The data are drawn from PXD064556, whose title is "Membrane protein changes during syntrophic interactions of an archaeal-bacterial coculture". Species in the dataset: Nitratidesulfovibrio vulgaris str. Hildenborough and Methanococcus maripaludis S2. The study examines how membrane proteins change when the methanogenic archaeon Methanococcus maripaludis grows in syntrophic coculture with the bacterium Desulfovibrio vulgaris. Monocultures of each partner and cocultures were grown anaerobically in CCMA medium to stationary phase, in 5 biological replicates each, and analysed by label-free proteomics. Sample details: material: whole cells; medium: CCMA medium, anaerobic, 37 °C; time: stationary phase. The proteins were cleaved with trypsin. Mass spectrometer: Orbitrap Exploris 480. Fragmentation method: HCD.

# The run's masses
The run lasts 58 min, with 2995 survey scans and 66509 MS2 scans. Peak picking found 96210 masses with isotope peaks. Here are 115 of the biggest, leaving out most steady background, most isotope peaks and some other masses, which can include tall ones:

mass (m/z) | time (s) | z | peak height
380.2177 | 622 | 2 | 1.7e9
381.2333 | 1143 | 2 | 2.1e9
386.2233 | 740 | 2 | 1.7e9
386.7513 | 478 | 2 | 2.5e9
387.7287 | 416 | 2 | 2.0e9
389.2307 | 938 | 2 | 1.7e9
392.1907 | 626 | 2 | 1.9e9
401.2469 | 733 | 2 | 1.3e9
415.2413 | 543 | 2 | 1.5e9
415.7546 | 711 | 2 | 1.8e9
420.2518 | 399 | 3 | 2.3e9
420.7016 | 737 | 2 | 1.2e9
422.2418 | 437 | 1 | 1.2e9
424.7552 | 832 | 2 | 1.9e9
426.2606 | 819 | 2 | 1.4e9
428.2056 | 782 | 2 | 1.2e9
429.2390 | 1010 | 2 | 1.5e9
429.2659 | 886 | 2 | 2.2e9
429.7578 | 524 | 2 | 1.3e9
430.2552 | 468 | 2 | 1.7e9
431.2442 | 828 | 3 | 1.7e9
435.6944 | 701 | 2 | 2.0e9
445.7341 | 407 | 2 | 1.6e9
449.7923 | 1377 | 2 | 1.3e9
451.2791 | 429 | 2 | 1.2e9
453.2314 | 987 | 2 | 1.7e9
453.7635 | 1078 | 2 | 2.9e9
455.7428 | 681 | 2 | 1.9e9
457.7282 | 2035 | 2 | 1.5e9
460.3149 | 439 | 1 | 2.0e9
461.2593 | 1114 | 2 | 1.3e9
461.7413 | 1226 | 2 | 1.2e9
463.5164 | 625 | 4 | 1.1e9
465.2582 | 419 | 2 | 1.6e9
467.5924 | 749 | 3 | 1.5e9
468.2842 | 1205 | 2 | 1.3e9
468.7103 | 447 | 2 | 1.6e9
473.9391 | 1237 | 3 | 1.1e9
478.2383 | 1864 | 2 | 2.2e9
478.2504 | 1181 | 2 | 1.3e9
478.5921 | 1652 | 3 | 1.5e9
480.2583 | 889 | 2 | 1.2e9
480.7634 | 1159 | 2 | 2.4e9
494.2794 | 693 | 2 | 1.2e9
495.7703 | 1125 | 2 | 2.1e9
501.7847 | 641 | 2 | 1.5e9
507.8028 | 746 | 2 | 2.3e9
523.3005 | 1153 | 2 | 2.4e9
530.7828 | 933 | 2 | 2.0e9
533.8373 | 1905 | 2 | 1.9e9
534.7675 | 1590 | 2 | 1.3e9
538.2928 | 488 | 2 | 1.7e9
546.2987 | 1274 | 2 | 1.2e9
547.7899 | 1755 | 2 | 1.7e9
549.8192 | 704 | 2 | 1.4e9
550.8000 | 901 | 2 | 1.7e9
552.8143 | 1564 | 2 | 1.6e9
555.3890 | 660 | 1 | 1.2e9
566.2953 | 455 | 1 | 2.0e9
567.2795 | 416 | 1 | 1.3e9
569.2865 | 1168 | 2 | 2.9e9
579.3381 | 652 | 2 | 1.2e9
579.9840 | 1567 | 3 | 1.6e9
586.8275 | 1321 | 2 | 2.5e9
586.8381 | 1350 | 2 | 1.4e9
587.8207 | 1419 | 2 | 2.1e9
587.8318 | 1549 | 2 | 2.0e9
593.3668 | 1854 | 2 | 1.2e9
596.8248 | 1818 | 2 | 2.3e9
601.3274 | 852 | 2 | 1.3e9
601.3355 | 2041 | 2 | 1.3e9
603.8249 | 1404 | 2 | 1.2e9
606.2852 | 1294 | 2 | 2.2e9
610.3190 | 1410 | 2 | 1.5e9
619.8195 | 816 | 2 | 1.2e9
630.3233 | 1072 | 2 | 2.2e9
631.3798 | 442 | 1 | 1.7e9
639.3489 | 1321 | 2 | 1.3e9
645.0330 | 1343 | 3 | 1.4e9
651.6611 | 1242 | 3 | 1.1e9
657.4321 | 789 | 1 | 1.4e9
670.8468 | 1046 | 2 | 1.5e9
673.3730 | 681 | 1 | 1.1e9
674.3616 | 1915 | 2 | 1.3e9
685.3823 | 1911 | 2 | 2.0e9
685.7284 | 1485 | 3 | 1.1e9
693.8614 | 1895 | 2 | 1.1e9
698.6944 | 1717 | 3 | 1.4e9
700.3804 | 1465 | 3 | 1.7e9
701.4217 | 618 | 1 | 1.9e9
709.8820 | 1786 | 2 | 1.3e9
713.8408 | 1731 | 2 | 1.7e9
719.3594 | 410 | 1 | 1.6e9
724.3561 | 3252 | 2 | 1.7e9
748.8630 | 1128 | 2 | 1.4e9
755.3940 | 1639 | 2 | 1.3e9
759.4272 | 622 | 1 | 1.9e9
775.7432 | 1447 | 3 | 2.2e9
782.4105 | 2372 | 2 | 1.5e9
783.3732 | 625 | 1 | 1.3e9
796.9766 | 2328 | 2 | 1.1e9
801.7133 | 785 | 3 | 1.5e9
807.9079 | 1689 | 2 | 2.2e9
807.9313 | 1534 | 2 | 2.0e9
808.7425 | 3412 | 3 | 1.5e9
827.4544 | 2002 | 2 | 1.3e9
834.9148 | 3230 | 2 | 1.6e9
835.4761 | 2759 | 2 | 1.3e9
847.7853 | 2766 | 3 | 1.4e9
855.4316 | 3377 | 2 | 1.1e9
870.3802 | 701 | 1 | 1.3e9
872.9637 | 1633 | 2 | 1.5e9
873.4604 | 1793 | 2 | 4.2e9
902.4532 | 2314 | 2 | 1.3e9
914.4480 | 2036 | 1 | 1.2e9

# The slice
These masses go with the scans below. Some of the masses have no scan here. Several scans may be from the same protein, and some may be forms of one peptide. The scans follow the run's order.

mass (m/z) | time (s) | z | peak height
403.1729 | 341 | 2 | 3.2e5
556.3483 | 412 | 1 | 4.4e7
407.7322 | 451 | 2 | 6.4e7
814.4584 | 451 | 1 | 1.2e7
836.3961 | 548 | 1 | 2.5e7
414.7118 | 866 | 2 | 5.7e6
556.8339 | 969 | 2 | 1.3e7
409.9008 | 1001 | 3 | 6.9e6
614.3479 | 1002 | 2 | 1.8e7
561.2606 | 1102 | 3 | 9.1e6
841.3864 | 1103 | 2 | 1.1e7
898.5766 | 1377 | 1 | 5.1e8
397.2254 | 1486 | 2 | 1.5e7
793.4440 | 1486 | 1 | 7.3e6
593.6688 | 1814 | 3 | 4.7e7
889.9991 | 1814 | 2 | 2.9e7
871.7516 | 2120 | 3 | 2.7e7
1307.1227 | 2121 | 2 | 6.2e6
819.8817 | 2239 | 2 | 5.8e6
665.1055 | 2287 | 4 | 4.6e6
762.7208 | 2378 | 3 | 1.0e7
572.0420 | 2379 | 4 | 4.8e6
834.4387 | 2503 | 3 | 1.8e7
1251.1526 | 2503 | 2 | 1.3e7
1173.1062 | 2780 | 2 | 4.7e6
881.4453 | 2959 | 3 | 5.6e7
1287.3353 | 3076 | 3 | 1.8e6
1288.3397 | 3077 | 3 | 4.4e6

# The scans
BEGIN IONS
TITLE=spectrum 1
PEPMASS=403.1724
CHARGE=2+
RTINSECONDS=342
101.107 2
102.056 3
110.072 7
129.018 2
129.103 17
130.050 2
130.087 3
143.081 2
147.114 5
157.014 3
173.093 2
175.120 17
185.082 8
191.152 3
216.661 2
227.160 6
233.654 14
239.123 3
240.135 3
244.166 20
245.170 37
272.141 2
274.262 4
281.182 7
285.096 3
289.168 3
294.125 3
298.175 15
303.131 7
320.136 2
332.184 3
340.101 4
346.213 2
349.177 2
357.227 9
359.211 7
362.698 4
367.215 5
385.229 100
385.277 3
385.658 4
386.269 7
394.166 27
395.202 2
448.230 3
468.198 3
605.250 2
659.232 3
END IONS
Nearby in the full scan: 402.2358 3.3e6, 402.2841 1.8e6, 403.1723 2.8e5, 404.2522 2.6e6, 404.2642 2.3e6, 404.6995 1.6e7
Potential peptides: no peptide assigned

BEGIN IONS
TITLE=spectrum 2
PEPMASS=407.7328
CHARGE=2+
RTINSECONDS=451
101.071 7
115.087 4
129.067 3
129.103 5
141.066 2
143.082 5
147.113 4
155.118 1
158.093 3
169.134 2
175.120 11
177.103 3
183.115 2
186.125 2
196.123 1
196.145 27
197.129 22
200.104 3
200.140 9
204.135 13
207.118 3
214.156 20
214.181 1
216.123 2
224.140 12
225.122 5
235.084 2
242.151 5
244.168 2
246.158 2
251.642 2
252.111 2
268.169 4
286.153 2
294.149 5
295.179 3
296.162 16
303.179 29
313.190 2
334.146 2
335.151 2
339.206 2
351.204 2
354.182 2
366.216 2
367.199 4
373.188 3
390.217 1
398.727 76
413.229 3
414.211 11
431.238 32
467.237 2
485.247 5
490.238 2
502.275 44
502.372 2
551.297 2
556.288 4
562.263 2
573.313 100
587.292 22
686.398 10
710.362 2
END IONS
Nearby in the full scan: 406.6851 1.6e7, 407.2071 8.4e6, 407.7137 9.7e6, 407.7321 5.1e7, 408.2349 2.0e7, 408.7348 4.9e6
Potential peptides:
#1 QLAAQGAR | 0.99
Protein: glycogen phosphorylase (DVU_2349, Q729K1, Nitratidesulfovibrio vulgaris)
Peak assignments: y1 = 175.12 | y2 = 246.16 | y3 = 303.18 | y4 = 431.24 | y4^2 = 216.12 | y5 = 502.28 | y5^2 = 251.64 | y6 = 573.31 | y7 = 686.40 | b2 = 242.15 | b3 = 313.19 | y1-NH3 = 158.09 | y3-NH3 = 286.15 | y4-H2O = 413.23 | y4-NH3 = 414.21 | y5-NH3 = 485.25 | y6-NH3 = 556.29 | b2-H2O = 224.14 | b2-NH3 = 225.12 | b3-H2O = 295.18 | b3-NH3 = 296.16 | b4-H2O = 366.22 | b4-NH3 = 367.20 | b6-H2O = 551.30 | a1 = 101.07 | a2 = 214.16 | parent-H2O^2 = 398.73 | int. AA-CO = 115.09 | int. GA = 129.07 | int. AA = 143.08 | int. AQ = 200.10

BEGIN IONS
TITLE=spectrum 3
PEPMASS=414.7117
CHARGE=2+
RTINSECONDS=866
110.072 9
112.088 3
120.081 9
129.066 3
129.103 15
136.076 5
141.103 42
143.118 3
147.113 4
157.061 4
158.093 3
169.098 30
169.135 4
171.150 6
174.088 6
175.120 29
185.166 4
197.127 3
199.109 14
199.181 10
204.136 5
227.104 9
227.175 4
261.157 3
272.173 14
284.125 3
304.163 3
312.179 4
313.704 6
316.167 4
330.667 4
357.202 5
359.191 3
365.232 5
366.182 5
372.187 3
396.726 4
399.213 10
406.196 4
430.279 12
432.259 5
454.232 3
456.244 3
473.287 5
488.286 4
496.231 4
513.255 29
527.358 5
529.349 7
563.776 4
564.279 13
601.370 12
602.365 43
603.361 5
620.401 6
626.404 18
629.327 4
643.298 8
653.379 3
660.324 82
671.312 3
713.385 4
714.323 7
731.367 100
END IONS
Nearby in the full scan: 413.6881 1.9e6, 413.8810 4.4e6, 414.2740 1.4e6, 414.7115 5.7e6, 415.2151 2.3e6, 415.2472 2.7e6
Potential peptides:
#1 PAFNSHR | 0.99
Protein: glycogen phosphorylase (DVU_2349, Q729K1, Nitratidesulfovibrio vulgaris)
Peak assignments: y1 = 175.12 | y2 = 312.18 | y3 = 399.21 | y4 = 513.26 | y5 = 660.32 | y5^2 = 330.67 | y6 = 731.37 | y6^2 = 366.18 | b2 = 169.10 | b3 = 316.17 | y1-NH3 = 158.09 | y4-NH3 = 496.23 | y5-NH3 = 643.30 | a2 = 141.10 | parent-NH3^2 = 406.20 | imm(H) = 110.07 | imm(R-NH3) = 112.09 | imm(F) = 120.08

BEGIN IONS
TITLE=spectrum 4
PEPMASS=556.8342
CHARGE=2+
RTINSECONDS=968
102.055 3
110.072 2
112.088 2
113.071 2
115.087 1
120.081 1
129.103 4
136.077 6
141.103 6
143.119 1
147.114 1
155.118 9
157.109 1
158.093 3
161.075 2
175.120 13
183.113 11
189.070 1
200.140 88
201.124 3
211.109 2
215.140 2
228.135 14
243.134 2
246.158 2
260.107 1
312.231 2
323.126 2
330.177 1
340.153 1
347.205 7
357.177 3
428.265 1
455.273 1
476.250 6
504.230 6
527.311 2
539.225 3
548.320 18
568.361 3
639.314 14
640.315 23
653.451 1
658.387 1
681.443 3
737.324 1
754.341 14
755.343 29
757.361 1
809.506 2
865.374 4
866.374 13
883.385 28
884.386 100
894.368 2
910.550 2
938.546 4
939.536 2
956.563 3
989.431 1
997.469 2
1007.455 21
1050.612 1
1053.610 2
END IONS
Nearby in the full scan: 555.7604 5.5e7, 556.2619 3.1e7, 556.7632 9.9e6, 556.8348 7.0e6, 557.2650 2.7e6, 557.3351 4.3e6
Potential peptides:
#1 RANLLLQER | 0.90
Protein: glycogen phosphorylase (DVU_2349, Q729K1, Nitratidesulfovibrio vulgaris)
Peak assignments: y1 = 175.12 | y5 = 658.39 | y8 = 956.56 | b4 = 455.27 | b5 = 568.36 | b6 = 681.44 | b7 = 809.51 | b8 = 938.55 | y1-H2O = 157.11 | y1-NH3 = 158.09 | y8-NH3 = 939.54 | a6 = 653.45 | a8 = 910.55 | parent-NH3^2 = 548.32 | imm(E) = 102.06 | imm(R-NH3) = 112.09
Probably co-isolated: NIEDYETAR [z=2] - b2 = 228.14 | y2 = 246.16 | y3 = 347.21 | b3 = 357.18 | y4 = 476.25 | y5 = 639.31 | y6 = 754.34 | y7 = 883.39

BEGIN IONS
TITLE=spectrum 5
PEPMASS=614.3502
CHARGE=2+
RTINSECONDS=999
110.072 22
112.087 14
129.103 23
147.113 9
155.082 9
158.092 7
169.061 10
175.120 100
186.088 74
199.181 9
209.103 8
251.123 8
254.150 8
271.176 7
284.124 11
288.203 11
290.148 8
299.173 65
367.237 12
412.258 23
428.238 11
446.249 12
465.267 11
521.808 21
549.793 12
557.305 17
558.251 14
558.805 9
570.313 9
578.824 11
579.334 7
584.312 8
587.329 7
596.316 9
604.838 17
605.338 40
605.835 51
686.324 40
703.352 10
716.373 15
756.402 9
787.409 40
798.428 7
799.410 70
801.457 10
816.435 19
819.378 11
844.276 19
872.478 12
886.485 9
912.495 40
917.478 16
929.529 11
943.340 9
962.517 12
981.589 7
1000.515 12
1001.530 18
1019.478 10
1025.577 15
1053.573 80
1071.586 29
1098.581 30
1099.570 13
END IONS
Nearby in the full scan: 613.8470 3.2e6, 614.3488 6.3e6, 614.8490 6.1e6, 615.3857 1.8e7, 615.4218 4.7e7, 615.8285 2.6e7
Potential peptides:
#1 ANLLLQERDR | 0.99
Protein: glycogen phosphorylase (DVU_2349, Q729K1, Nitratidesulfovibrio vulgaris)
Peak assignments: y1 = 175.12 | y2 = 290.15 | y3 = 446.25 | y5 = 703.35 | y6 = 816.44 | y7^2 = 465.27 | y8^2 = 521.81 | y9^2 = 578.82 | b2 = 186.09 | b3 = 299.17 | b4 = 412.26 | b9 = 1053.57 | y3-H2O = 428.24 | y5-NH3 = 686.32 | y6-H2O = 798.43 | y6-NH3 = 799.41 | y7-NH3 = 912.50 | y8-NH3 = 1025.58 | y9-NH3^2 = 570.31 | b2-NH3 = 169.06 | a2 = 158.09 | a3 = 271.18 | parent-H2O^2 = 605.34 | parent-NH3^2 = 605.84 | imm(R-NH3) = 112.09

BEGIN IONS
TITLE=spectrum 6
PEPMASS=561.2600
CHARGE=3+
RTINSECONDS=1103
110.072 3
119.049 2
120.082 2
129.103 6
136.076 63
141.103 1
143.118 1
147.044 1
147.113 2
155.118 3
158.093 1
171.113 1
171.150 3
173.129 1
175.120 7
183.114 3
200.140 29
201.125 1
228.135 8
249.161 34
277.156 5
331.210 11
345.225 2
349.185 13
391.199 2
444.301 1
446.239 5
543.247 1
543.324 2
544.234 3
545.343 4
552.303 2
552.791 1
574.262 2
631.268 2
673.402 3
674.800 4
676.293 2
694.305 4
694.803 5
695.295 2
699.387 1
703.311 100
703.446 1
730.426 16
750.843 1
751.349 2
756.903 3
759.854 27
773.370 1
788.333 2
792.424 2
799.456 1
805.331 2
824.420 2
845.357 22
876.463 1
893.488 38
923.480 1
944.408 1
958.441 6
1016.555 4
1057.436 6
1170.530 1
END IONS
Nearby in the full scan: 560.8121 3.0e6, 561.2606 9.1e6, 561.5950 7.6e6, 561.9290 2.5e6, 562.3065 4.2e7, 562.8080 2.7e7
Potential peptides:
#1 YLGSNWREDPDSSR | 0.99
Protein: glycogen phosphorylase (DVU_2349, Q729K1, Nitratidesulfovibrio vulgaris)
Peak assignments: y1 = 175.12 | y3 = 349.19 | y6 = 676.29 | y7 = 805.33 | y9^2 = 574.26 | y11^2 = 674.80 | y12^2 = 703.31 | y13^2 = 759.85 | b2 = 277.16 | y1-NH3 = 158.09 | y5-NH3 = 544.23 | y8-NH3 = 944.41 | y12-H2O^2 = 694.31 | y12-NH3^2 = 694.80 | y13-H2O^2 = 750.84 | a2 = 249.16 | int. LG-CO = 143.12 | int. LG = 171.11 | imm(Y) = 136.08 | y13-H2O^2 M+1 = 751.35

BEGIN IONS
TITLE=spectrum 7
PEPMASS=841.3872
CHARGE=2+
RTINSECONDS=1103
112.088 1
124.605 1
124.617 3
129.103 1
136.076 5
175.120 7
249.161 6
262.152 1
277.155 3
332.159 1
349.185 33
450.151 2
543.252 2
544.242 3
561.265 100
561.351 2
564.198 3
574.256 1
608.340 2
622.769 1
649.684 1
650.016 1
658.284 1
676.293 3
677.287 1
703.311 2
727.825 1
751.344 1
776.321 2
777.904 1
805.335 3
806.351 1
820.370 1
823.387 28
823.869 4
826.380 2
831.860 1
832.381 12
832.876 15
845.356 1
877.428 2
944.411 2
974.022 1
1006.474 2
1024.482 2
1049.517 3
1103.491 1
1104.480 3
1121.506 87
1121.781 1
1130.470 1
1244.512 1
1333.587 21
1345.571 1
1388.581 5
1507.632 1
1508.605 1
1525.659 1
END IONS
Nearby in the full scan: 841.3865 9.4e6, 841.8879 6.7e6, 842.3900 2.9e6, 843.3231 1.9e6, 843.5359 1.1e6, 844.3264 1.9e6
Same neutral mass as scan 6, in a different charge state and at about the same time. Recurring here: that scan's b2, y1, y3, y6, y7, y9^2 and y12^2.
Potential peptides:
#1 YLGSNWREDPDSSR | 0.99
Protein: glycogen phosphorylase (DVU_2349, Q729K1, Nitratidesulfovibrio vulgaris)
Peak assignments: y1 = 175.12 | y2 = 262.15 | y3 = 349.19 | y5 = 561.27 | y6 = 676.29 | y7 = 805.34 | y9^2 = 574.26 | y12^2 = 703.31 | b2 = 277.16 | b7 = 877.43 | b8 = 1006.47 | b9 = 1121.51 | b11 = 1333.59 | y3-NH3 = 332.16 | y5-H2O = 543.25 | y5-NH3 = 544.24 | y6-H2O = 658.28 | y8-NH3 = 944.41 | y10-NH3^2 = 622.77 | y12-NH3 = 1388.58 | y13-NH3^2 = 751.34 | b9-H2O = 1103.49 | b9-NH3 = 1104.48 | a2 = 249.16 | parent-H2O^2 = 832.38 | parent-NH3^2 = 832.88 | imm(R-NH3) = 112.09 | imm(Y) = 136.08

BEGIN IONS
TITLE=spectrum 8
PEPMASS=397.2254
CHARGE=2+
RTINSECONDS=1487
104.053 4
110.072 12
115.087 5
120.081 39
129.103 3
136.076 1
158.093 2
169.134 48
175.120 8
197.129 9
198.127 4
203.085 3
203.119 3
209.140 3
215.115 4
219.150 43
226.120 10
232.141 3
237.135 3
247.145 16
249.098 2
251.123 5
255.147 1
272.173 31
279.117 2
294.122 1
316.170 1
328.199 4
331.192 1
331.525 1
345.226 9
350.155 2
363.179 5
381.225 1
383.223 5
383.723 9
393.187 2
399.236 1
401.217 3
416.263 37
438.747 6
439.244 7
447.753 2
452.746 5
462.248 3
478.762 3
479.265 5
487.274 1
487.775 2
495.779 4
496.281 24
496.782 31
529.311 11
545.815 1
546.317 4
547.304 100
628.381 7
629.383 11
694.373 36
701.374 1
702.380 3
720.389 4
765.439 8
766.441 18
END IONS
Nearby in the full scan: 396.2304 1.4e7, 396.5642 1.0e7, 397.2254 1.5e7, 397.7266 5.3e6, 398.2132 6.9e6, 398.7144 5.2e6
Potential peptides:
#1 VFMALGR | 0.99
Protein: glycogen phosphorylase (DVU_2349, Q729K1, Nitratidesulfovibrio vulgaris)
Peak assignments: y1 = 175.12 | y2 = 232.14 | y3 = 345.23 | y4 = 416.26 | y5 = 547.30 | y6 = 694.37 | b2 = 247.15 | y1-NH3 = 158.09 | y2-NH3 = 215.12 | y3-NH3 = 328.20 | y4-NH3 = 399.24 | a2 = 219.15 | int. MA = 203.09 | int. FM-CO = 251.12 | int. FM = 279.12 | int. MAL = 316.17 | int. FMA = 350.16 | imm(M) = 104.05 | imm(F) = 120.08

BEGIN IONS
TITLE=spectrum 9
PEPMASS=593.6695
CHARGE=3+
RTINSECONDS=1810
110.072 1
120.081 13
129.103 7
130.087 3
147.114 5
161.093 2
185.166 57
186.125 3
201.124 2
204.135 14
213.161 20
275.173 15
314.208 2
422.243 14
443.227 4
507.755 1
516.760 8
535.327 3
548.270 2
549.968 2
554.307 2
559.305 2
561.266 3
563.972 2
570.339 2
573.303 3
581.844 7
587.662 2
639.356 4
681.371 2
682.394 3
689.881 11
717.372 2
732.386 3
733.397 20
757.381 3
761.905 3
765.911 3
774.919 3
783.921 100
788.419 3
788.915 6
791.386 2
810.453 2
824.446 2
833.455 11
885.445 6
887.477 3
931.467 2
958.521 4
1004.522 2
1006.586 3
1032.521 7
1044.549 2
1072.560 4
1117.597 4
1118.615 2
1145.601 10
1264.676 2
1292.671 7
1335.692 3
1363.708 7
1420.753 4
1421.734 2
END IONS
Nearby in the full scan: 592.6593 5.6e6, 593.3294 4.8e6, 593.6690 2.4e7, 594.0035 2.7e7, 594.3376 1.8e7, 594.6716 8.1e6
Potential peptides:
#1 LVTSTDRPVQFIFAGK | 0.99
Protein: glycogen phosphorylase (DVU_2349, Q729K1, Nitratidesulfovibrio vulgaris)
Peak assignments: y1 = 147.11 | y2 = 204.14 | y3 = 275.17 | y4 = 422.24 | y5 = 535.33 | y6 = 682.39 | y7 = 810.45 | y10^2 = 581.84 | y11^2 = 639.36 | y12^2 = 689.88 | y13^2 = 733.40 | y14^2 = 783.92 | y15^2 = 833.46 | b2 = 213.16 | b3 = 314.21 | y1-H2O = 129.10 | y1-NH3 = 130.09 | y2-H2O = 186.13 | y12-NH3^2 = 681.37 | y14-H2O^2 = 774.92 | y15-H2O^2 = 824.45 | a2 = 185.17 | parent-H2O^3 = 587.66 | int. VT = 201.12 | imm(F) = 120.08

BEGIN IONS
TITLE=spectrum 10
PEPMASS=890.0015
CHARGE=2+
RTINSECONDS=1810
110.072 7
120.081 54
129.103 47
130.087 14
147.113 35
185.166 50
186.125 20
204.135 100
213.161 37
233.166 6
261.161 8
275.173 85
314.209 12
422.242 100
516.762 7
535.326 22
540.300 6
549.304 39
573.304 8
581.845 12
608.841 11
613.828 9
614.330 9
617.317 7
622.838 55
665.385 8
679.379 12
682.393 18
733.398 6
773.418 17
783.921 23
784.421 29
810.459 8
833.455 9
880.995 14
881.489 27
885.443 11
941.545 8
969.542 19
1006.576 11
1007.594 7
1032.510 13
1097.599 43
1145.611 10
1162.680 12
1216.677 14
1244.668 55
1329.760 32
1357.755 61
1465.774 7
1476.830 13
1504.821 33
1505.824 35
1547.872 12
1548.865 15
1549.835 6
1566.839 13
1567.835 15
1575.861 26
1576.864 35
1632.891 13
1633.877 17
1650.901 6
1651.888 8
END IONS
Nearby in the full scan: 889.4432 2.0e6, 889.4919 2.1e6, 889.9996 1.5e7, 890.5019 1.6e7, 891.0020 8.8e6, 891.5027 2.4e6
The same neutral mass as scan 9, at another charge and at about the same time. The peaks in common include scan 9's y4, y5, y6, y7, y10^2, y13^2, y14^2 and y15^2.
Potential peptides:
#1 LVTSTDRPVQFIFAGK | 0.99
Protein: glycogen phosphorylase (DVU_2349, Q729K1, Nitratidesulfovibrio vulgaris)
Peak assignments: y1 = 147.11 | y2 = 204.14 | y3 = 275.17 | y4 = 422.24 | y5 = 535.33 | y6 = 682.39 | y7 = 810.46 | y9 = 1006.58 | y10 = 1162.68 | y10^2 = 581.85 | y13 = 1465.77 | y13^2 = 733.40 | y14 = 1566.84 | y14^2 = 783.92 | y15^2 = 833.46 | b2 = 213.16 | b3 = 314.21 | b6 = 617.32 | b7 = 773.42 | b9 = 969.54 | b10 = 1097.60 | b10^2 = 549.30 | b11 = 1244.67 | b11^2 = 622.84 | b12 = 1357.76 | b12^2 = 679.38 | b13 = 1504.82 | b14 = 1575.86 | b15 = 1632.89 | y1-H2O = 129.10 | y1-NH3 = 130.09 | y2-H2O = 186.13 | b10-H2O^2 = 540.30 | b11-H2O^2 = 613.83 | b11-NH3^2 = 614.33 | a2 = 185.17 | a9 = 941.55 | a11 = 1216.68 | a12 = 1329.76 | a13 = 1476.83 | a14 = 1547.87 | parent-H2O^2 = 881.00 | parent-NH3^2 = 881.49 | int. FI-CO = 233.17 | int. FI = 261.16 | imm(F) = 120.08 | y14^2 M+1 = 784.42 | b13 M+1 = 1505.82 | a14 M+1 = 1548.87 | y14 M+1 = 1567.84 | b14 M+1 = 1576.86

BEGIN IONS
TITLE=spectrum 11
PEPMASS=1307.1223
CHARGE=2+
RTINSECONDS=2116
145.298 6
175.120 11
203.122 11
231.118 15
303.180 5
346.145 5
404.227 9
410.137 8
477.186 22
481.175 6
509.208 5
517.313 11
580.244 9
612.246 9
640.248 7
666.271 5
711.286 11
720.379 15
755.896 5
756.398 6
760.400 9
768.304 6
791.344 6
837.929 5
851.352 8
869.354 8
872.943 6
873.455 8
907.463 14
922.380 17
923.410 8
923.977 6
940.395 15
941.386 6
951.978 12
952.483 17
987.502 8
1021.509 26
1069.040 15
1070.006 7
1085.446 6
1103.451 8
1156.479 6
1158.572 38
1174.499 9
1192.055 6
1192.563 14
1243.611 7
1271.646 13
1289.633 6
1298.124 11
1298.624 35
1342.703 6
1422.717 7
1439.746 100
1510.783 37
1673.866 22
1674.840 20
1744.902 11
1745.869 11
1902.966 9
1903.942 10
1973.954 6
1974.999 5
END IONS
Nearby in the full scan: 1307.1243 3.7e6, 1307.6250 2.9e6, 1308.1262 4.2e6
Potential peptides:
#1 MVMDYAGTAYAPALHNFNELTQR | 0.99
Protein: glycogen phosphorylase (DVU_2349, Q729K1, Nitratidesulfovibrio vulgaris)
Peak assignments: y1 = 175.12 | y2 = 303.18 | y3 = 404.23 | y4 = 517.31 | y6 = 760.40 | y7 = 907.46 | y8 = 1021.51 | y9 = 1158.57 | y10 = 1271.65 | y11 = 1342.70 | y12 = 1439.75 | y12^2 = 720.38 | y13 = 1510.78 | y13^2 = 755.90 | y14 = 1673.87 | y15 = 1744.90 | y15^2 = 872.94 | y17 = 1902.97 | y17^2 = 951.98 | y18 = 1973.95 | y18^2 = 987.50 | y19^2 = 1069.04 | y21^2 = 1192.06 | b2 = 231.12 | b4 = 477.19 | b5 = 640.25 | b6 = 711.29 | b7 = 768.30 | b8 = 869.35 | b9 = 940.40 | b10 = 1103.45 | b11 = 1174.50 | y12-NH3 = 1422.72 | b8-H2O = 851.35 | b9-H2O = 922.38 | b10-H2O = 1085.45 | b11-H2O = 1156.48 | a2 = 203.12 | parent-H2O^2 = 1298.12 | parent-NH3^2 = 1298.62 | int. VMD = 346.15 | int. MDY = 410.14 | int. MDYA = 481.18 | int. VMDY = 509.21 | y13^2 M+1 = 756.40 | y17^2 M+1 = 952.48 | y21^2 M+1 = 1192.56

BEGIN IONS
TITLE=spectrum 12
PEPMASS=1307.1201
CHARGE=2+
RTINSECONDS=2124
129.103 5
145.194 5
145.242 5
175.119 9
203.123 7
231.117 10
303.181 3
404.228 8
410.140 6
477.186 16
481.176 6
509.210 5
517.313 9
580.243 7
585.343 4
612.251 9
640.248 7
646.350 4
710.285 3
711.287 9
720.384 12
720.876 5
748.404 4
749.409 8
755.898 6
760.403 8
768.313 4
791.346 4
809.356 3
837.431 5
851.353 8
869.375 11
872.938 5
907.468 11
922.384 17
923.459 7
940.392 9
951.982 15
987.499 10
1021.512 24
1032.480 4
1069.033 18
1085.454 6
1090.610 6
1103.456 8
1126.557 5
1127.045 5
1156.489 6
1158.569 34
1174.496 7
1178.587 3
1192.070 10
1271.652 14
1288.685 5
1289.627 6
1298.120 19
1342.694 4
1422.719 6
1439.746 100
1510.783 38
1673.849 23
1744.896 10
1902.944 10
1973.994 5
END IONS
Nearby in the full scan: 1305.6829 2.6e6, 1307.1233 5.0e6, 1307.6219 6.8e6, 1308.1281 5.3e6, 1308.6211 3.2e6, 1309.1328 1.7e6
The same precursor as scan 11 and at about the same time. Recurring here: that scan's y15, y15^2, y17, y17^2, y18, y18^2, y19^2 and y21^2.
Potential peptides:
#1 MVMDYAGTAYAPALHNFNELTQR | 0.99
Protein: glycogen phosphorylase (DVU_2349, Q729K1, Nitratidesulfovibrio vulgaris)
Peak assignments: y1 = 175.12 | y2 = 303.18 | y3 = 404.23 | y4 = 517.31 | y5 = 646.35 | y6 = 760.40 | y7 = 907.47 | y8 = 1021.51 | y9 = 1158.57 | y10 = 1271.65 | y11 = 1342.69 | y12 = 1439.75 | y12^2 = 720.38 | y13 = 1510.78 | y13^2 = 755.90 | y14 = 1673.85 | y14^2 = 837.43 | y15 = 1744.90 | y15^2 = 872.94 | y16^2 = 923.46 | y17 = 1902.94 | y17^2 = 951.98 | y18 = 1973.99 | y18^2 = 987.50 | y19^2 = 1069.03 | y20^2 = 1126.56 | y21^2 = 1192.07 | b2 = 231.12 | b4 = 477.19 | b5 = 640.25 | b6 = 711.29 | b7 = 768.31 | b9 = 940.39 | b10 = 1103.46 | b11 = 1174.50 | y12-NH3 = 1422.72 | b8-H2O = 851.35 | b9-H2O = 922.38 | b10-H2O = 1085.45 | b11-H2O = 1156.49 | a2 = 203.12 | parent-H2O^2 = 1298.12 | int. MDY = 410.14 | int. MDYA = 481.18 | int. VMDY = 509.21

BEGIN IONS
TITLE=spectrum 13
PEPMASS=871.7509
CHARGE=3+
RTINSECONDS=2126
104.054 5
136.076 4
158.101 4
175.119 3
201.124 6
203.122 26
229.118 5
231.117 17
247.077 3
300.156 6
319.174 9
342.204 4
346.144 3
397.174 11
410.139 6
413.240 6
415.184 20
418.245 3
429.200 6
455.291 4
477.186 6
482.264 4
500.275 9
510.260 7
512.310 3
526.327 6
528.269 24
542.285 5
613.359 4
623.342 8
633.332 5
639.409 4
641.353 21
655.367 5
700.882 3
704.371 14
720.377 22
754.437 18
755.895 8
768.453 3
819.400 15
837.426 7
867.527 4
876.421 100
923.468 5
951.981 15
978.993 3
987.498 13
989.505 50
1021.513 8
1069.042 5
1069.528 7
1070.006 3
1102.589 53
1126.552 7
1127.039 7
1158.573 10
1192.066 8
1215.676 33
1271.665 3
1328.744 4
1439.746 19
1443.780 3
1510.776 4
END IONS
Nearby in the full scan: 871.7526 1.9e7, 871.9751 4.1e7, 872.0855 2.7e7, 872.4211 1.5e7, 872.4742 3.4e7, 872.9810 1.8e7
The same neutral mass as scan 11, at another charge and at about the same time. The peaks in common include that scan's y12, y12^2, y13, y13^2, y17^2, y18^2, y19^2 and y21^2.
Potential peptides:
#1 MVMDYAGTAYAPALHNFNELTQR | 0.99
Protein: glycogen phosphorylase (DVU_2349, Q729K1, Nitratidesulfovibrio vulgaris)
Peak assignments: y1 = 175.12 | y8 = 1021.51 | y9 = 1158.57 | y10 = 1271.67 | y12 = 1439.75 | y12^2 = 720.38 | y13 = 1510.78 | y13^2 = 755.90 | y14^2 = 837.43 | y16^2 = 923.47 | y17^2 = 951.98 | y18^2 = 987.50 | y19^2 = 1069.04 | y20^2 = 1126.55 | y21^2 = 1192.07 | b2 = 231.12 | b4 = 477.19 | y18-NH3^2 = 978.99 | a2 = 203.12 | int. VMD = 346.14 | int. MDY = 410.14 | imm(M) = 104.05 | imm(Y) = 136.08
Probably co-isolated: EVADIILLGDANTVGSR [z=2] - b2 = 229.12 | b3 = 300.16 | y3 = 319.17 | b4 = 415.18 | y4 = 418.25 | b5 = 528.27 | y6 = 633.33 | b6 = 641.35 | y7 = 704.37 | b7 = 754.44 | y8 = 819.40 | b8 = 867.53 | y9 = 876.42 | y10 = 989.51 | y11 = 1102.59 | y12 = 1215.68 | y14 = 1443.78

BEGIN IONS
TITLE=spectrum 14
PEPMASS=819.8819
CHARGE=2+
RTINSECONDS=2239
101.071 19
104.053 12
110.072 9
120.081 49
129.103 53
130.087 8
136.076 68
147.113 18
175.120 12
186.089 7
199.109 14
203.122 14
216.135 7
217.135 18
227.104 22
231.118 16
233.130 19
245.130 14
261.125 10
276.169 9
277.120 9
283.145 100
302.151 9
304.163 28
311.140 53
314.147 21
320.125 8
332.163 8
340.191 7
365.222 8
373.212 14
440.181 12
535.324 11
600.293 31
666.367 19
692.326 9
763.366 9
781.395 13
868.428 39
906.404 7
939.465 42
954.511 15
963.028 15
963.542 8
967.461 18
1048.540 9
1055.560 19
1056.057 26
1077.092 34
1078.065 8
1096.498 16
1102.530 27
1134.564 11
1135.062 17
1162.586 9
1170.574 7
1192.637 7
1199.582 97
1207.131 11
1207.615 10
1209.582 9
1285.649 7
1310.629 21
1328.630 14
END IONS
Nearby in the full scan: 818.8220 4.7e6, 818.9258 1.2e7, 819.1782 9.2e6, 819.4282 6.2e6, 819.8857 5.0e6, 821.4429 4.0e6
Potential peptides:
#1 YFEPYASDMGLAFK | 0.99
Protein: glycogen phosphorylase (DVU_2349, Q729K1, Nitratidesulfovibrio vulgaris)
Peak assignments: y1 = 147.11 | y3 = 365.22 | y5 = 535.32 | y6 = 666.37 | y7 = 781.40 | y8 = 868.43 | y9 = 939.47 | y10 = 1102.53 | y11 = 1199.58 | y11^2 = 600.29 | y12 = 1328.63 | b2 = 311.14 | b3 = 440.18 | y1-H2O = 129.10 | y1-NH3 = 130.09 | a2 = 283.15 | int. EP-CO = 199.11 | int. EP = 227.10 | int. PY-CO = 233.13 | int. PY = 261.13 | int. FE = 277.12 | int. PYA = 332.16 | imm(M) = 104.05 | imm(F) = 120.08 | imm(Y) = 136.08

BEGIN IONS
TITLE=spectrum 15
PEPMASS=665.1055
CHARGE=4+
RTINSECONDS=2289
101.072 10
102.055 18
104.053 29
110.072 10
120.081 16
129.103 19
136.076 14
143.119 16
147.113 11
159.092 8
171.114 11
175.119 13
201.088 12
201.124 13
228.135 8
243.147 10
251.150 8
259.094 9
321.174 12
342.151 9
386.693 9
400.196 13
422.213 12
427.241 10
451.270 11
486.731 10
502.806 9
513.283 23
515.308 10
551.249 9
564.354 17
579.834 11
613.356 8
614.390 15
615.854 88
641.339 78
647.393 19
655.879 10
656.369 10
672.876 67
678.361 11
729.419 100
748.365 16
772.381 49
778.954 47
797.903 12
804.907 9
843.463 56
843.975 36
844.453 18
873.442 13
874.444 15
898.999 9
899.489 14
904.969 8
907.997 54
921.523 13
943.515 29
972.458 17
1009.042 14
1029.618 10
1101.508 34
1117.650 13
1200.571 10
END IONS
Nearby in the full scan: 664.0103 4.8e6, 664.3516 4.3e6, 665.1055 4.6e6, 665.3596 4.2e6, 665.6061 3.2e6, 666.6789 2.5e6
Potential peptides:
#1 RQDIQMAEEVLNPEALTIGFARR | 0.99
Protein: glycogen phosphorylase (DVU_2349, Q729K1, Nitratidesulfovibrio vulgaris)
Peak assignments: y1 = 175.12 | y9^2 = 502.81 | y11^2 = 615.85 | y12^2 = 672.88 | y13^2 = 729.42 | y14^2 = 778.95 | y16^2 = 908.00 | y17^2 = 943.52 | y18^2 = 1009.04 | b3 = 400.20 | b4 = 513.28 | b5 = 641.34 | b5^2 = 321.17 | b6 = 772.38 | b6^2 = 386.69 | b7^2 = 422.21 | b8 = 972.46 | b8^2 = 486.73 | b9 = 1101.51 | b10 = 1200.57 | y16-H2O^2 = 899.00 | y16-NH3^2 = 899.49 | int. IG-CO = 143.12 | int. IG = 171.11 | int. AE = 201.09 | int. LN = 228.14 | int. EE = 259.09 | imm(Q) = 101.07 | imm(E) = 102.06 | imm(M) = 104.05 | imm(F) = 120.08

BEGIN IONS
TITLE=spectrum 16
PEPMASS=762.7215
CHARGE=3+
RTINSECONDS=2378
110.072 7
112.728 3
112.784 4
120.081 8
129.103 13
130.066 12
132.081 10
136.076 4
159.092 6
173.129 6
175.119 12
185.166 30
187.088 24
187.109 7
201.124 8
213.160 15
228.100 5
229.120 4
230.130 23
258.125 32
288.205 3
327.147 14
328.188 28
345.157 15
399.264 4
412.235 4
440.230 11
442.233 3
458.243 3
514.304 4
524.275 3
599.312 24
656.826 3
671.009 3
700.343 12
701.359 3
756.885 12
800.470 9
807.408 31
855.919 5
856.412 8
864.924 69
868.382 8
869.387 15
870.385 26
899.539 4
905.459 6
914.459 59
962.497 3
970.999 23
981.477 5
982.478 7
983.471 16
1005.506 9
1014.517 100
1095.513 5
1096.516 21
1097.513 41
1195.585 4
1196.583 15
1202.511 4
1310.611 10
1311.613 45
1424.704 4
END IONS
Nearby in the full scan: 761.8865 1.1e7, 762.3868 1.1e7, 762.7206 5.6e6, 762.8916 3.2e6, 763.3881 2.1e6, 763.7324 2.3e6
Potential peptides:
#1 AWSLVDTISDAELWRTHER as its M+1 isotope | 0.99
Protein: glycogen phosphorylase (DVU_2349, Q729K1, Nitratidesulfovibrio vulgaris)
Peak assignments: y1 = 175.12 | y9^2 = 599.31 | y10^2 = 656.83 | y11^2 = 700.34 | y12^2 = 756.89 | y13^2 = 807.41 | y14^2 = 864.92 | y15^2 = 914.46 | y16^2 = 971.00 | y17^2 = 1014.52 | b2 = 258.13 | b3 = 345.16 | b4 = 458.24 | y14-H2O^2 = 855.92 | y14-NH3^2 = 856.41 | y15-H2O^2 = 905.46 | y17-H2O^2 = 1005.51 | b3-H2O = 327.15 | b4-H2O = 440.23 | a2 = 230.13 | int. SL-CO = 173.13 | int. LV-CO = 185.17 | int. SL = 201.12 | int. LV = 213.16 | int. LVD = 328.19 | imm(H) = 110.07 | imm(W) = 159.09

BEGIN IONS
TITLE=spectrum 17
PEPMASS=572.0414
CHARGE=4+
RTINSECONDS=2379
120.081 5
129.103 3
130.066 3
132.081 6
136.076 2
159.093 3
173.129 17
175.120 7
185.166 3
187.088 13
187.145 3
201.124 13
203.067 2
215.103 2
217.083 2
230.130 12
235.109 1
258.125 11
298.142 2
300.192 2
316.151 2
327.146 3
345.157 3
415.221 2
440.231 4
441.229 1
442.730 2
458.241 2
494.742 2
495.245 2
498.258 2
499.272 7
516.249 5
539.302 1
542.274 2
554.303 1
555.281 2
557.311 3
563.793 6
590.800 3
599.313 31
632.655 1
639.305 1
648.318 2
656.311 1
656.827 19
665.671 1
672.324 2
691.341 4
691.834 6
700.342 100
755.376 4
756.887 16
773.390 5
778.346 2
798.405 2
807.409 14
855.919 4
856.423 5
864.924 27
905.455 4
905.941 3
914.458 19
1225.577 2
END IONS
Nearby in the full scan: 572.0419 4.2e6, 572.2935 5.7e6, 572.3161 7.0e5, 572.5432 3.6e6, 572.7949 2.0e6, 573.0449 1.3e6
Potential peptides:
#1 AWSLVDTISDAELWRTHER | 0.99
Protein: glycogen phosphorylase (DVU_2349, Q729K1, Nitratidesulfovibrio vulgaris)
Peak assignments: y1 = 175.12 | y4 = 542.27 | y6^2 = 442.73 | y7^2 = 499.27 | y8^2 = 563.79 | y9^2 = 599.31 | y10^2 = 656.83 | y11^2 = 700.34 | y12^2 = 756.89 | y13^2 = 807.41 | y14^2 = 864.92 | y15^2 = 914.46 | b2 = 258.13 | b3 = 345.16 | b4 = 458.24 | b5 = 557.31 | b7 = 773.39 | y8-NH3^2 = 555.28 | y9-NH3^2 = 590.80 | y10-NH3^2 = 648.32 | y11-H2O^2 = 691.34 | y11-NH3^2 = 691.83 | y13-H2O^2 = 798.41 | y14-H2O^2 = 855.92 | y15-H2O^2 = 905.46 | y15-NH3^2 = 905.94 | b3-H2O = 327.15 | b4-H2O = 440.23 | b5-H2O = 539.30 | b7-H2O = 755.38 | a2 = 230.13 | int. SL-CO = 173.13 | int. SL = 201.12 | int. SD = 203.07 | int. VD = 215.10 | int. DT = 217.08 | int. VDT-H2O = 298.14 | int. SLV = 300.19 | int. VDT = 316.15 | int. SLVD = 415.22 | imm(W) = 159.09 | y14-H2O^2 M+1 = 856.42

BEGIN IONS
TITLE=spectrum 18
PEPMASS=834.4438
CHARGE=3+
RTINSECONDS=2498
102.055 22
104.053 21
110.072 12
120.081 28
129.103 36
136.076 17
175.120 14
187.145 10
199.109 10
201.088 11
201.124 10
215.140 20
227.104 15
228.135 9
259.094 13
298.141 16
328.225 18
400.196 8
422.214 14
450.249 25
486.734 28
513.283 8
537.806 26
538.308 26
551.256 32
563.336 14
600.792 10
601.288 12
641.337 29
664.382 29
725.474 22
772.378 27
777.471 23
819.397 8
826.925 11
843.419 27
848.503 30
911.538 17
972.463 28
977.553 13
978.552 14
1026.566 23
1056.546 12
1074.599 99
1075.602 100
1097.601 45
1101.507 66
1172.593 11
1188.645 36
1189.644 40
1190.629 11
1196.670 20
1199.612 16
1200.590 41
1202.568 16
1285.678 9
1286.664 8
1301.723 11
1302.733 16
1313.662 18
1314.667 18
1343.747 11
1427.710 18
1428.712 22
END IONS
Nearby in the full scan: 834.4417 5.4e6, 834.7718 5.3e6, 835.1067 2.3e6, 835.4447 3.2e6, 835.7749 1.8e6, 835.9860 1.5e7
Compared with scan 15, the neutral mass is about 156.08 Da lighter. The peaks in common include scan 15's b5, b6, b7^2, b8, b8^2, b9, b10 and y1. Shifted by that mass, divided by the ion's charge: scan 15's y11^2 to 537.81 (y10^2 here).
Potential peptides:
#1 RQDIQMAEEVLNPEALTIGFAR | 0.90
Protein: glycogen phosphorylase (DVU_2349, Q729K1, Nitratidesulfovibrio vulgaris)
Peak assignments: y1 = 175.12 | y4 = 450.25 | y5 = 563.34 | y6 = 664.38 | y7 = 777.47 | y8 = 848.50 | y9 = 977.55 | y10 = 1074.60 | y10^2 = 537.81 | y11 = 1188.65 | y12 = 1301.72 | b3 = 400.20 | b4 = 513.28 | b5 = 641.34 | b6 = 772.38 | b7 = 843.42 | b7^2 = 422.21 | b8 = 972.46 | b8^2 = 486.73 | b9 = 1101.51 | b9^2 = 551.26 | b10 = 1200.59 | b10^2 = 600.79 | b11 = 1313.66 | b12 = 1427.71 | int. LT-CO = 187.15 | int. PE-CO = 199.11 | int. AE = 201.09 | int. LT = 215.14 | int. PE = 227.10 | int. LN = 228.14 | int. EE = 259.09 | int. PEA = 298.14 | int. LTI = 328.23 | imm(E) = 102.06 | imm(M) = 104.05 | imm(F) = 120.08 | y10^2 M+1 = 538.31 | b10^2 M+1 = 601.29 | y9 M+1 = 978.55 | y10 M+1 = 1075.60 | y11 M+1 = 1189.64 | y12 M+1 = 1302.73 | b11 M+1 = 1314.67 | b12 M+1 = 1428.71

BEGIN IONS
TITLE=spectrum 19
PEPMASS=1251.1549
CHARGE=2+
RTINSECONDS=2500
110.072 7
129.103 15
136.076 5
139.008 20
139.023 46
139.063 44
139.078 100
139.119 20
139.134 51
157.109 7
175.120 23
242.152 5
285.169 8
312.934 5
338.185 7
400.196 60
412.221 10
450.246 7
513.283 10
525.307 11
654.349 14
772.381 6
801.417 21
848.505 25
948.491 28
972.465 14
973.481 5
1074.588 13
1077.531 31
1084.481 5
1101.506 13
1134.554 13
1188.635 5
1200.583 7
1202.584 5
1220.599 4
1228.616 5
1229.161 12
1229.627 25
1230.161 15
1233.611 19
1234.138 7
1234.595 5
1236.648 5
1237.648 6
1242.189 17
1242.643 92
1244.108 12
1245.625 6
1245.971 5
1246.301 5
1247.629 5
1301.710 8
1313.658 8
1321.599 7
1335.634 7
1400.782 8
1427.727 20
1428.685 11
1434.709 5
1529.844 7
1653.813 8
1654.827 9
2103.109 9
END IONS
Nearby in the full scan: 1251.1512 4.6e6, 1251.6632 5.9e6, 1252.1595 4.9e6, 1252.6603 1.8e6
The same neutral mass as scan 18, in a different charge state and at about the same time. The peaks in common include that scan's b11, b12, y1, y4, y8, y10, y11 and y12.
Potential peptides:
#1 RQDIQMAEEVLNPEALTIGFAR | 0.99
Protein: glycogen phosphorylase (DVU_2349, Q729K1, Nitratidesulfovibrio vulgaris)
Peak assignments: y1 = 175.12 | y4 = 450.25 | y8 = 848.51 | y10 = 1074.59 | y11 = 1188.64 | y12 = 1301.71 | y13 = 1400.78 | y14 = 1529.84 | b2 = 285.17 | b3 = 400.20 | b4 = 513.28 | b6 = 772.38 | b8 = 972.47 | b9 = 1101.51 | b10 = 1200.58 | b11 = 1313.66 | b12 = 1427.73 | b14 = 1653.81 | y1-H2O = 157.11 | b9-NH3 = 1084.48 | parent-NH3^2 = 1242.64 | b14 M+1 = 1654.83

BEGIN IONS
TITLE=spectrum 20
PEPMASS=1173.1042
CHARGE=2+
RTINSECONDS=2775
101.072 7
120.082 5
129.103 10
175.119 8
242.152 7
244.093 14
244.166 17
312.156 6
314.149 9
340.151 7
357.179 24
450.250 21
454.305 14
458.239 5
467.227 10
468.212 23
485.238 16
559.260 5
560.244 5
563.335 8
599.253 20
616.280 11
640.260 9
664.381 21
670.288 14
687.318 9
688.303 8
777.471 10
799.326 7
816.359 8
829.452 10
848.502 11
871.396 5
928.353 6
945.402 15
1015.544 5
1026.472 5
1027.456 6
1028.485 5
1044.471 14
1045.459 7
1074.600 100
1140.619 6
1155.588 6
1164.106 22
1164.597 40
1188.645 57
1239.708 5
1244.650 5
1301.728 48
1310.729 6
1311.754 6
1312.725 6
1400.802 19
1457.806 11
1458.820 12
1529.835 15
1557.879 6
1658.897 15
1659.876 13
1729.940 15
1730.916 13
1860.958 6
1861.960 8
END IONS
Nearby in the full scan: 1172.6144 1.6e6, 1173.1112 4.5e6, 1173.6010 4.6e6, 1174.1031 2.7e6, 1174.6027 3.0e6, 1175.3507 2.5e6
Relative to scan 19, the neutral mass is about 156.10 Da lighter. The peaks in common include that scan's y1, y4, y8, y10, y11, y12, y13 and y14. Moved by the same mass: that scan's b3 to 244.09 (b2 here), b4 to 357.18 (b3 here), b6 to 616.28 (b5 here), b8 to 816.36 (b7 here), b9 to 945.40 (b8 here).
Potential peptides:
#1 QDIQMAEEVLNPEALTIGFAR | 0.99
Protein: glycogen phosphorylase (DVU_2349, Q729K1, Nitratidesulfovibrio vulgaris)
Peak assignments: y1 = 175.12 | y4 = 450.25 | y5 = 563.34 | y6 = 664.38 | y7 = 777.47 | y8 = 848.50 | y10 = 1074.60 | y11 = 1188.65 | y12 = 1301.73 | y13 = 1400.80 | y14 = 1529.84 | y15 = 1658.90 | y16 = 1729.94 | y17 = 1860.96 | b2 = 244.09 | b3 = 357.18 | b4 = 485.24 | b5 = 616.28 | b6 = 687.32 | b7 = 816.36 | b8 = 945.40 | b9 = 1044.47 | b3-NH3 = 340.15 | b4-H2O = 467.23 | b4-NH3 = 468.21 | b5-NH3 = 599.25 | b6-NH3 = 670.29 | b7-NH3 = 799.33 | b9-H2O = 1026.47 | b9-NH3 = 1027.46 | a1 = 101.07 | parent-H2O^2 = 1164.11 | parent-NH3^2 = 1164.60 | int. IQ = 242.15 | imm(F) = 120.08 | y17 M+1 = 1861.96

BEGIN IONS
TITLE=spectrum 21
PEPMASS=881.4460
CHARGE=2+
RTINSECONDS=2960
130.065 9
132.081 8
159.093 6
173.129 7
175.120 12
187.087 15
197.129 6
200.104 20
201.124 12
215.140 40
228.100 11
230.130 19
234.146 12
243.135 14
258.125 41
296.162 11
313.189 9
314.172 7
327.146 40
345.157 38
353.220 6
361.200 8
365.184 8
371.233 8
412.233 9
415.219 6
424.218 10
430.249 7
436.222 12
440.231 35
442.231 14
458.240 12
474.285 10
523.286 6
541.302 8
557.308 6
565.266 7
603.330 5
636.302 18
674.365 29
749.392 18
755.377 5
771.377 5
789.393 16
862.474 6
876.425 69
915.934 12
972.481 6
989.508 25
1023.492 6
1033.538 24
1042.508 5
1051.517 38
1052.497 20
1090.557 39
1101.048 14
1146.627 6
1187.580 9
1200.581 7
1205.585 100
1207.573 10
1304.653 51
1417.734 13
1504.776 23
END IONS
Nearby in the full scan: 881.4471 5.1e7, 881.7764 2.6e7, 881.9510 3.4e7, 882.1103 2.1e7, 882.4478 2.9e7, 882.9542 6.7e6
Relative to scan 17, this peptide measures about 523.26 Da lighter. Shared peaks include scan 17's b2, b3, b4, b5 and y1.
Potential peptides:
#1 AWSLVDTISDAELWR | 0.99
Protein: glycogen phosphorylase (DVU_2349, Q729K1, Nitratidesulfovibrio vulgaris)
Peak assignments: y1 = 175.12 | y2 = 361.20 | y3 = 474.29 | y4 = 603.33 | y5 = 674.37 | y6 = 789.39 | y7 = 876.43 | y8 = 989.51 | y9 = 1090.56 | y10 = 1205.59 | y11 = 1304.65 | y12 = 1417.73 | y13 = 1504.78 | b2 = 258.13 | b3 = 345.16 | b4 = 458.24 | b5 = 557.31 | y6-H2O = 771.38 | y8-NH3 = 972.48 | y10-H2O = 1187.58 | b3-H2O = 327.15 | b4-H2O = 440.23 | b7-H2O = 755.38 | a2 = 230.13 | a4 = 430.25 | int. SL-CO = 173.13 | int. TI-H2O = 197.13 | int. SL = 201.12 | int. TI = 215.14 | int. EL = 243.14 | int. AEL-H2O = 296.16 | int. AEL = 314.17 | int. SLVD = 415.22 | imm(W) = 159.09

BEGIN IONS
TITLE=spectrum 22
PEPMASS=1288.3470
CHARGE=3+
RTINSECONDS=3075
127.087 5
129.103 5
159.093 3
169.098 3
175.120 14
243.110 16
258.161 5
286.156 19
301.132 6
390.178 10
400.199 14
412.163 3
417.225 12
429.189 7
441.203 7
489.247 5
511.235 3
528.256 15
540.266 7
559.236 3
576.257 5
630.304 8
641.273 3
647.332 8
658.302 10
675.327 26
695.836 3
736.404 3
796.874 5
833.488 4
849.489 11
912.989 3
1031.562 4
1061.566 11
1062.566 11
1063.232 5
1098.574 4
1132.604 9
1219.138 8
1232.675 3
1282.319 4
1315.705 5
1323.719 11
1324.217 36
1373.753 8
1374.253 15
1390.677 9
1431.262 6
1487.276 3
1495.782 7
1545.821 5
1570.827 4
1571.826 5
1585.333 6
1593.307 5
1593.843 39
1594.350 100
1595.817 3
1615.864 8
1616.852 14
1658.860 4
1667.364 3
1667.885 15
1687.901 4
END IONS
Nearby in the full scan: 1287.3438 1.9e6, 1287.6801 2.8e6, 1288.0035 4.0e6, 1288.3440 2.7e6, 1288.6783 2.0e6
Potential peptides:
#1 VWNQFPVEDVPIGALTN[+0.9840]GVHAPTWVAPDIGLLYDR as its M+2 isotope | 0.90
Protein: glycogen phosphorylase (DVU_2349, Q729K1, Nitratidesulfovibrio vulgaris)
Peak assignments: y1 = 175.12 | y6 = 736.40 | y7 = 849.49 | y9 = 1061.57 | y10 = 1132.60 | y14 = 1615.86 | y20^2 = 1098.57 | y23^2 = 1219.14 | y25^2 = 1324.22 | y26^2 = 1373.75 | y27^2 = 1431.26 | y28^2 = 1495.78 | y30^2 = 1593.84 | y31^2 = 1667.36 | b2 = 286.16 | b3 = 400.20 | b4 = 528.26 | b5 = 675.33 | y25-NH3^2 = 1315.71 | y28-NH3^2 = 1487.28 | y30-NH3^2 = 1585.33 | y31-NH3^2 = 1658.86 | b4-NH3 = 511.24 | b5-NH3 = 658.30 | a2 = 258.16 | a5 = 647.33 | int. AP = 169.10 | int. NQ = 243.11 | int. WN = 301.13 | int. NQF = 390.18 | int. WNQ = 429.19 | int. PVED = 441.20 | int. PVEDV = 540.27 | int. WNQF = 576.26 | imm(W) = 159.09 | y9 M+1 = 1062.57 | y26^2 M+1 = 1374.25 | y30^2 M+1 = 1594.35

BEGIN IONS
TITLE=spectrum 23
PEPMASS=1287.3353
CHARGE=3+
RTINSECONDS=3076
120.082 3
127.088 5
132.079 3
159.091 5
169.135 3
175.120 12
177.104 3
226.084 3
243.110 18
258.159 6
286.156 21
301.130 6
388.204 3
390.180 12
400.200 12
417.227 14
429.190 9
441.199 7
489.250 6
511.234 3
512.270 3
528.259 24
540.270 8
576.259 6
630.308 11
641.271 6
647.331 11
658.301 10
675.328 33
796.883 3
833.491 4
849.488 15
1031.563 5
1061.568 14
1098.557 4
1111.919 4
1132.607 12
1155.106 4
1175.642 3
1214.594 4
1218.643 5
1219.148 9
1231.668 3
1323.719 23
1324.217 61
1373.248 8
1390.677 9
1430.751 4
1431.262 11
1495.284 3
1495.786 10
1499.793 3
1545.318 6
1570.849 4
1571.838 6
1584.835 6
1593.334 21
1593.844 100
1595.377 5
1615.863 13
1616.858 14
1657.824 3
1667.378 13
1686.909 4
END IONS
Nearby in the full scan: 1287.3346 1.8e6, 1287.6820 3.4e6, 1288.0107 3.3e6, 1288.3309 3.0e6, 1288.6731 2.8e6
Potential peptides:
#1 VWNQFPVEDVPIGALTNGVHAPTWVAPDIGLLYDR | 0.90
Protein: glycogen phosphorylase (DVU_2349, Q729K1, Nitratidesulfovibrio vulgaris)
Peak assignments: y1 = 175.12 | y7 = 849.49 | y9 = 1061.57 | y10 = 1132.61 | y11 = 1231.67 | y14 = 1615.86 | y15 = 1686.91 | y23^2 = 1218.64 | y25^2 = 1323.72 | y26^2 = 1373.25 | y27^2 = 1430.75 | y28^2 = 1495.28 | y30^2 = 1593.33 | b2 = 286.16 | b3 = 400.20 | b4 = 528.26 | b5 = 675.33 | b10 = 1214.59 | y30-NH3^2 = 1584.84 | b4-NH3 = 511.23 | b5-NH3 = 658.30 | a2 = 258.16 | a5 = 647.33 | int. NQF = 390.18 | int. WNQ = 429.19 | int. PVED = 441.20 | int. PVEDV = 540.27 | int. WNQF = 576.26 | imm(F) = 120.08 | imm(W) = 159.09 | y23^2 M+1 = 1219.15 | y25^2 M+1 = 1324.22 | y27^2 M+1 = 1431.26 | y28^2 M+1 = 1495.79 | y14 M+1 = 1616.86

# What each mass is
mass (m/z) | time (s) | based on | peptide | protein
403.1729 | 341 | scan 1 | no label | -
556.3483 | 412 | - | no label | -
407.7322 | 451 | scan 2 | QLAAQGAR | glycogen phosphorylase (Q729K1)
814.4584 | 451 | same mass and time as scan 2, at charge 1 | QLAAQGAR | glycogen phosphorylase (Q729K1)
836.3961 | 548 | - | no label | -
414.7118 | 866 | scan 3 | PAFNSHR | glycogen phosphorylase (Q729K1)
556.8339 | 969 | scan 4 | RANLLLQER | glycogen phosphorylase (Q729K1)
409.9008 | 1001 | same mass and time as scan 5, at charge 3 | ANLLLQERDR | glycogen phosphorylase (Q729K1)
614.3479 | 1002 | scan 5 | ANLLLQERDR | glycogen phosphorylase (Q729K1)
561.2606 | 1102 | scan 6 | YLGSNWREDPDSSR | glycogen phosphorylase (Q729K1)
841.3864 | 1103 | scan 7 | YLGSNWREDPDSSR | glycogen phosphorylase (Q729K1)
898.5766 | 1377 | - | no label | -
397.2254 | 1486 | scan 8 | VFMALGR | glycogen phosphorylase (Q729K1)
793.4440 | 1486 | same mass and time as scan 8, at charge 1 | VFMALGR | glycogen phosphorylase (Q729K1)
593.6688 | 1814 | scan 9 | LVTSTDRPVQFIFAGK | glycogen phosphorylase (Q729K1)
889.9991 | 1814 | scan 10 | LVTSTDRPVQFIFAGK | glycogen phosphorylase (Q729K1)
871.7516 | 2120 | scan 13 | MVMDYAGTAYAPALHNFNELTQR | glycogen phosphorylase (Q729K1)
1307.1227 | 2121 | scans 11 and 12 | MVMDYAGTAYAPALHNFNELTQR | glycogen phosphorylase (Q729K1)
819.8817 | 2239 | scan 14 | YFEPYASDMGLAFK | glycogen phosphorylase (Q729K1)
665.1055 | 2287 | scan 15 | RQDIQMAEEVLNPEALTIGFARR | glycogen phosphorylase (Q729K1)
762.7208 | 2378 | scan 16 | AWSLVDTISDAELWRTHER as its M+1 isotope | glycogen phosphorylase (Q729K1)
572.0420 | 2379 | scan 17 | AWSLVDTISDAELWRTHER | glycogen phosphorylase (Q729K1)
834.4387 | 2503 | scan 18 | RQDIQMAEEVLNPEALTIGFAR | glycogen phosphorylase (Q729K1)
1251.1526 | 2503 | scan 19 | RQDIQMAEEVLNPEALTIGFAR | glycogen phosphorylase (Q729K1)
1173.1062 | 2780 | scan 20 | QDIQMAEEVLNPEALTIGFAR | glycogen phosphorylase (Q729K1)
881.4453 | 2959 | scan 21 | AWSLVDTISDAELWR | glycogen phosphorylase (Q729K1)
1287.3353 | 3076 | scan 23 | VWNQFPVEDVPIGALTNGVHAPTWVAPDIGLLYDR | glycogen phosphorylase (Q729K1)
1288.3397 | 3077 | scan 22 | VWNQFPVEDVPIGALTN[+0.9840]GVHAPTWVAPDIGLLYDR as its M+2 isotope | glycogen phosphorylase (Q729K1)

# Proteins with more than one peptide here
- Scans 2, 3, 4, 5, 6, 7, 8, 9, 10, 11, 12, 13, 14, 15, 16, 17, 18, 19, 20, 21, 22 and 23: 15 peptides of glycogen phosphorylase (DVU_2349, Q729K1, Nitratidesulfovibrio vulgaris). These scans cover residues 332-352, 393-460, 476-506, 512-522, 526-541 and 694-723 of its 855 residues.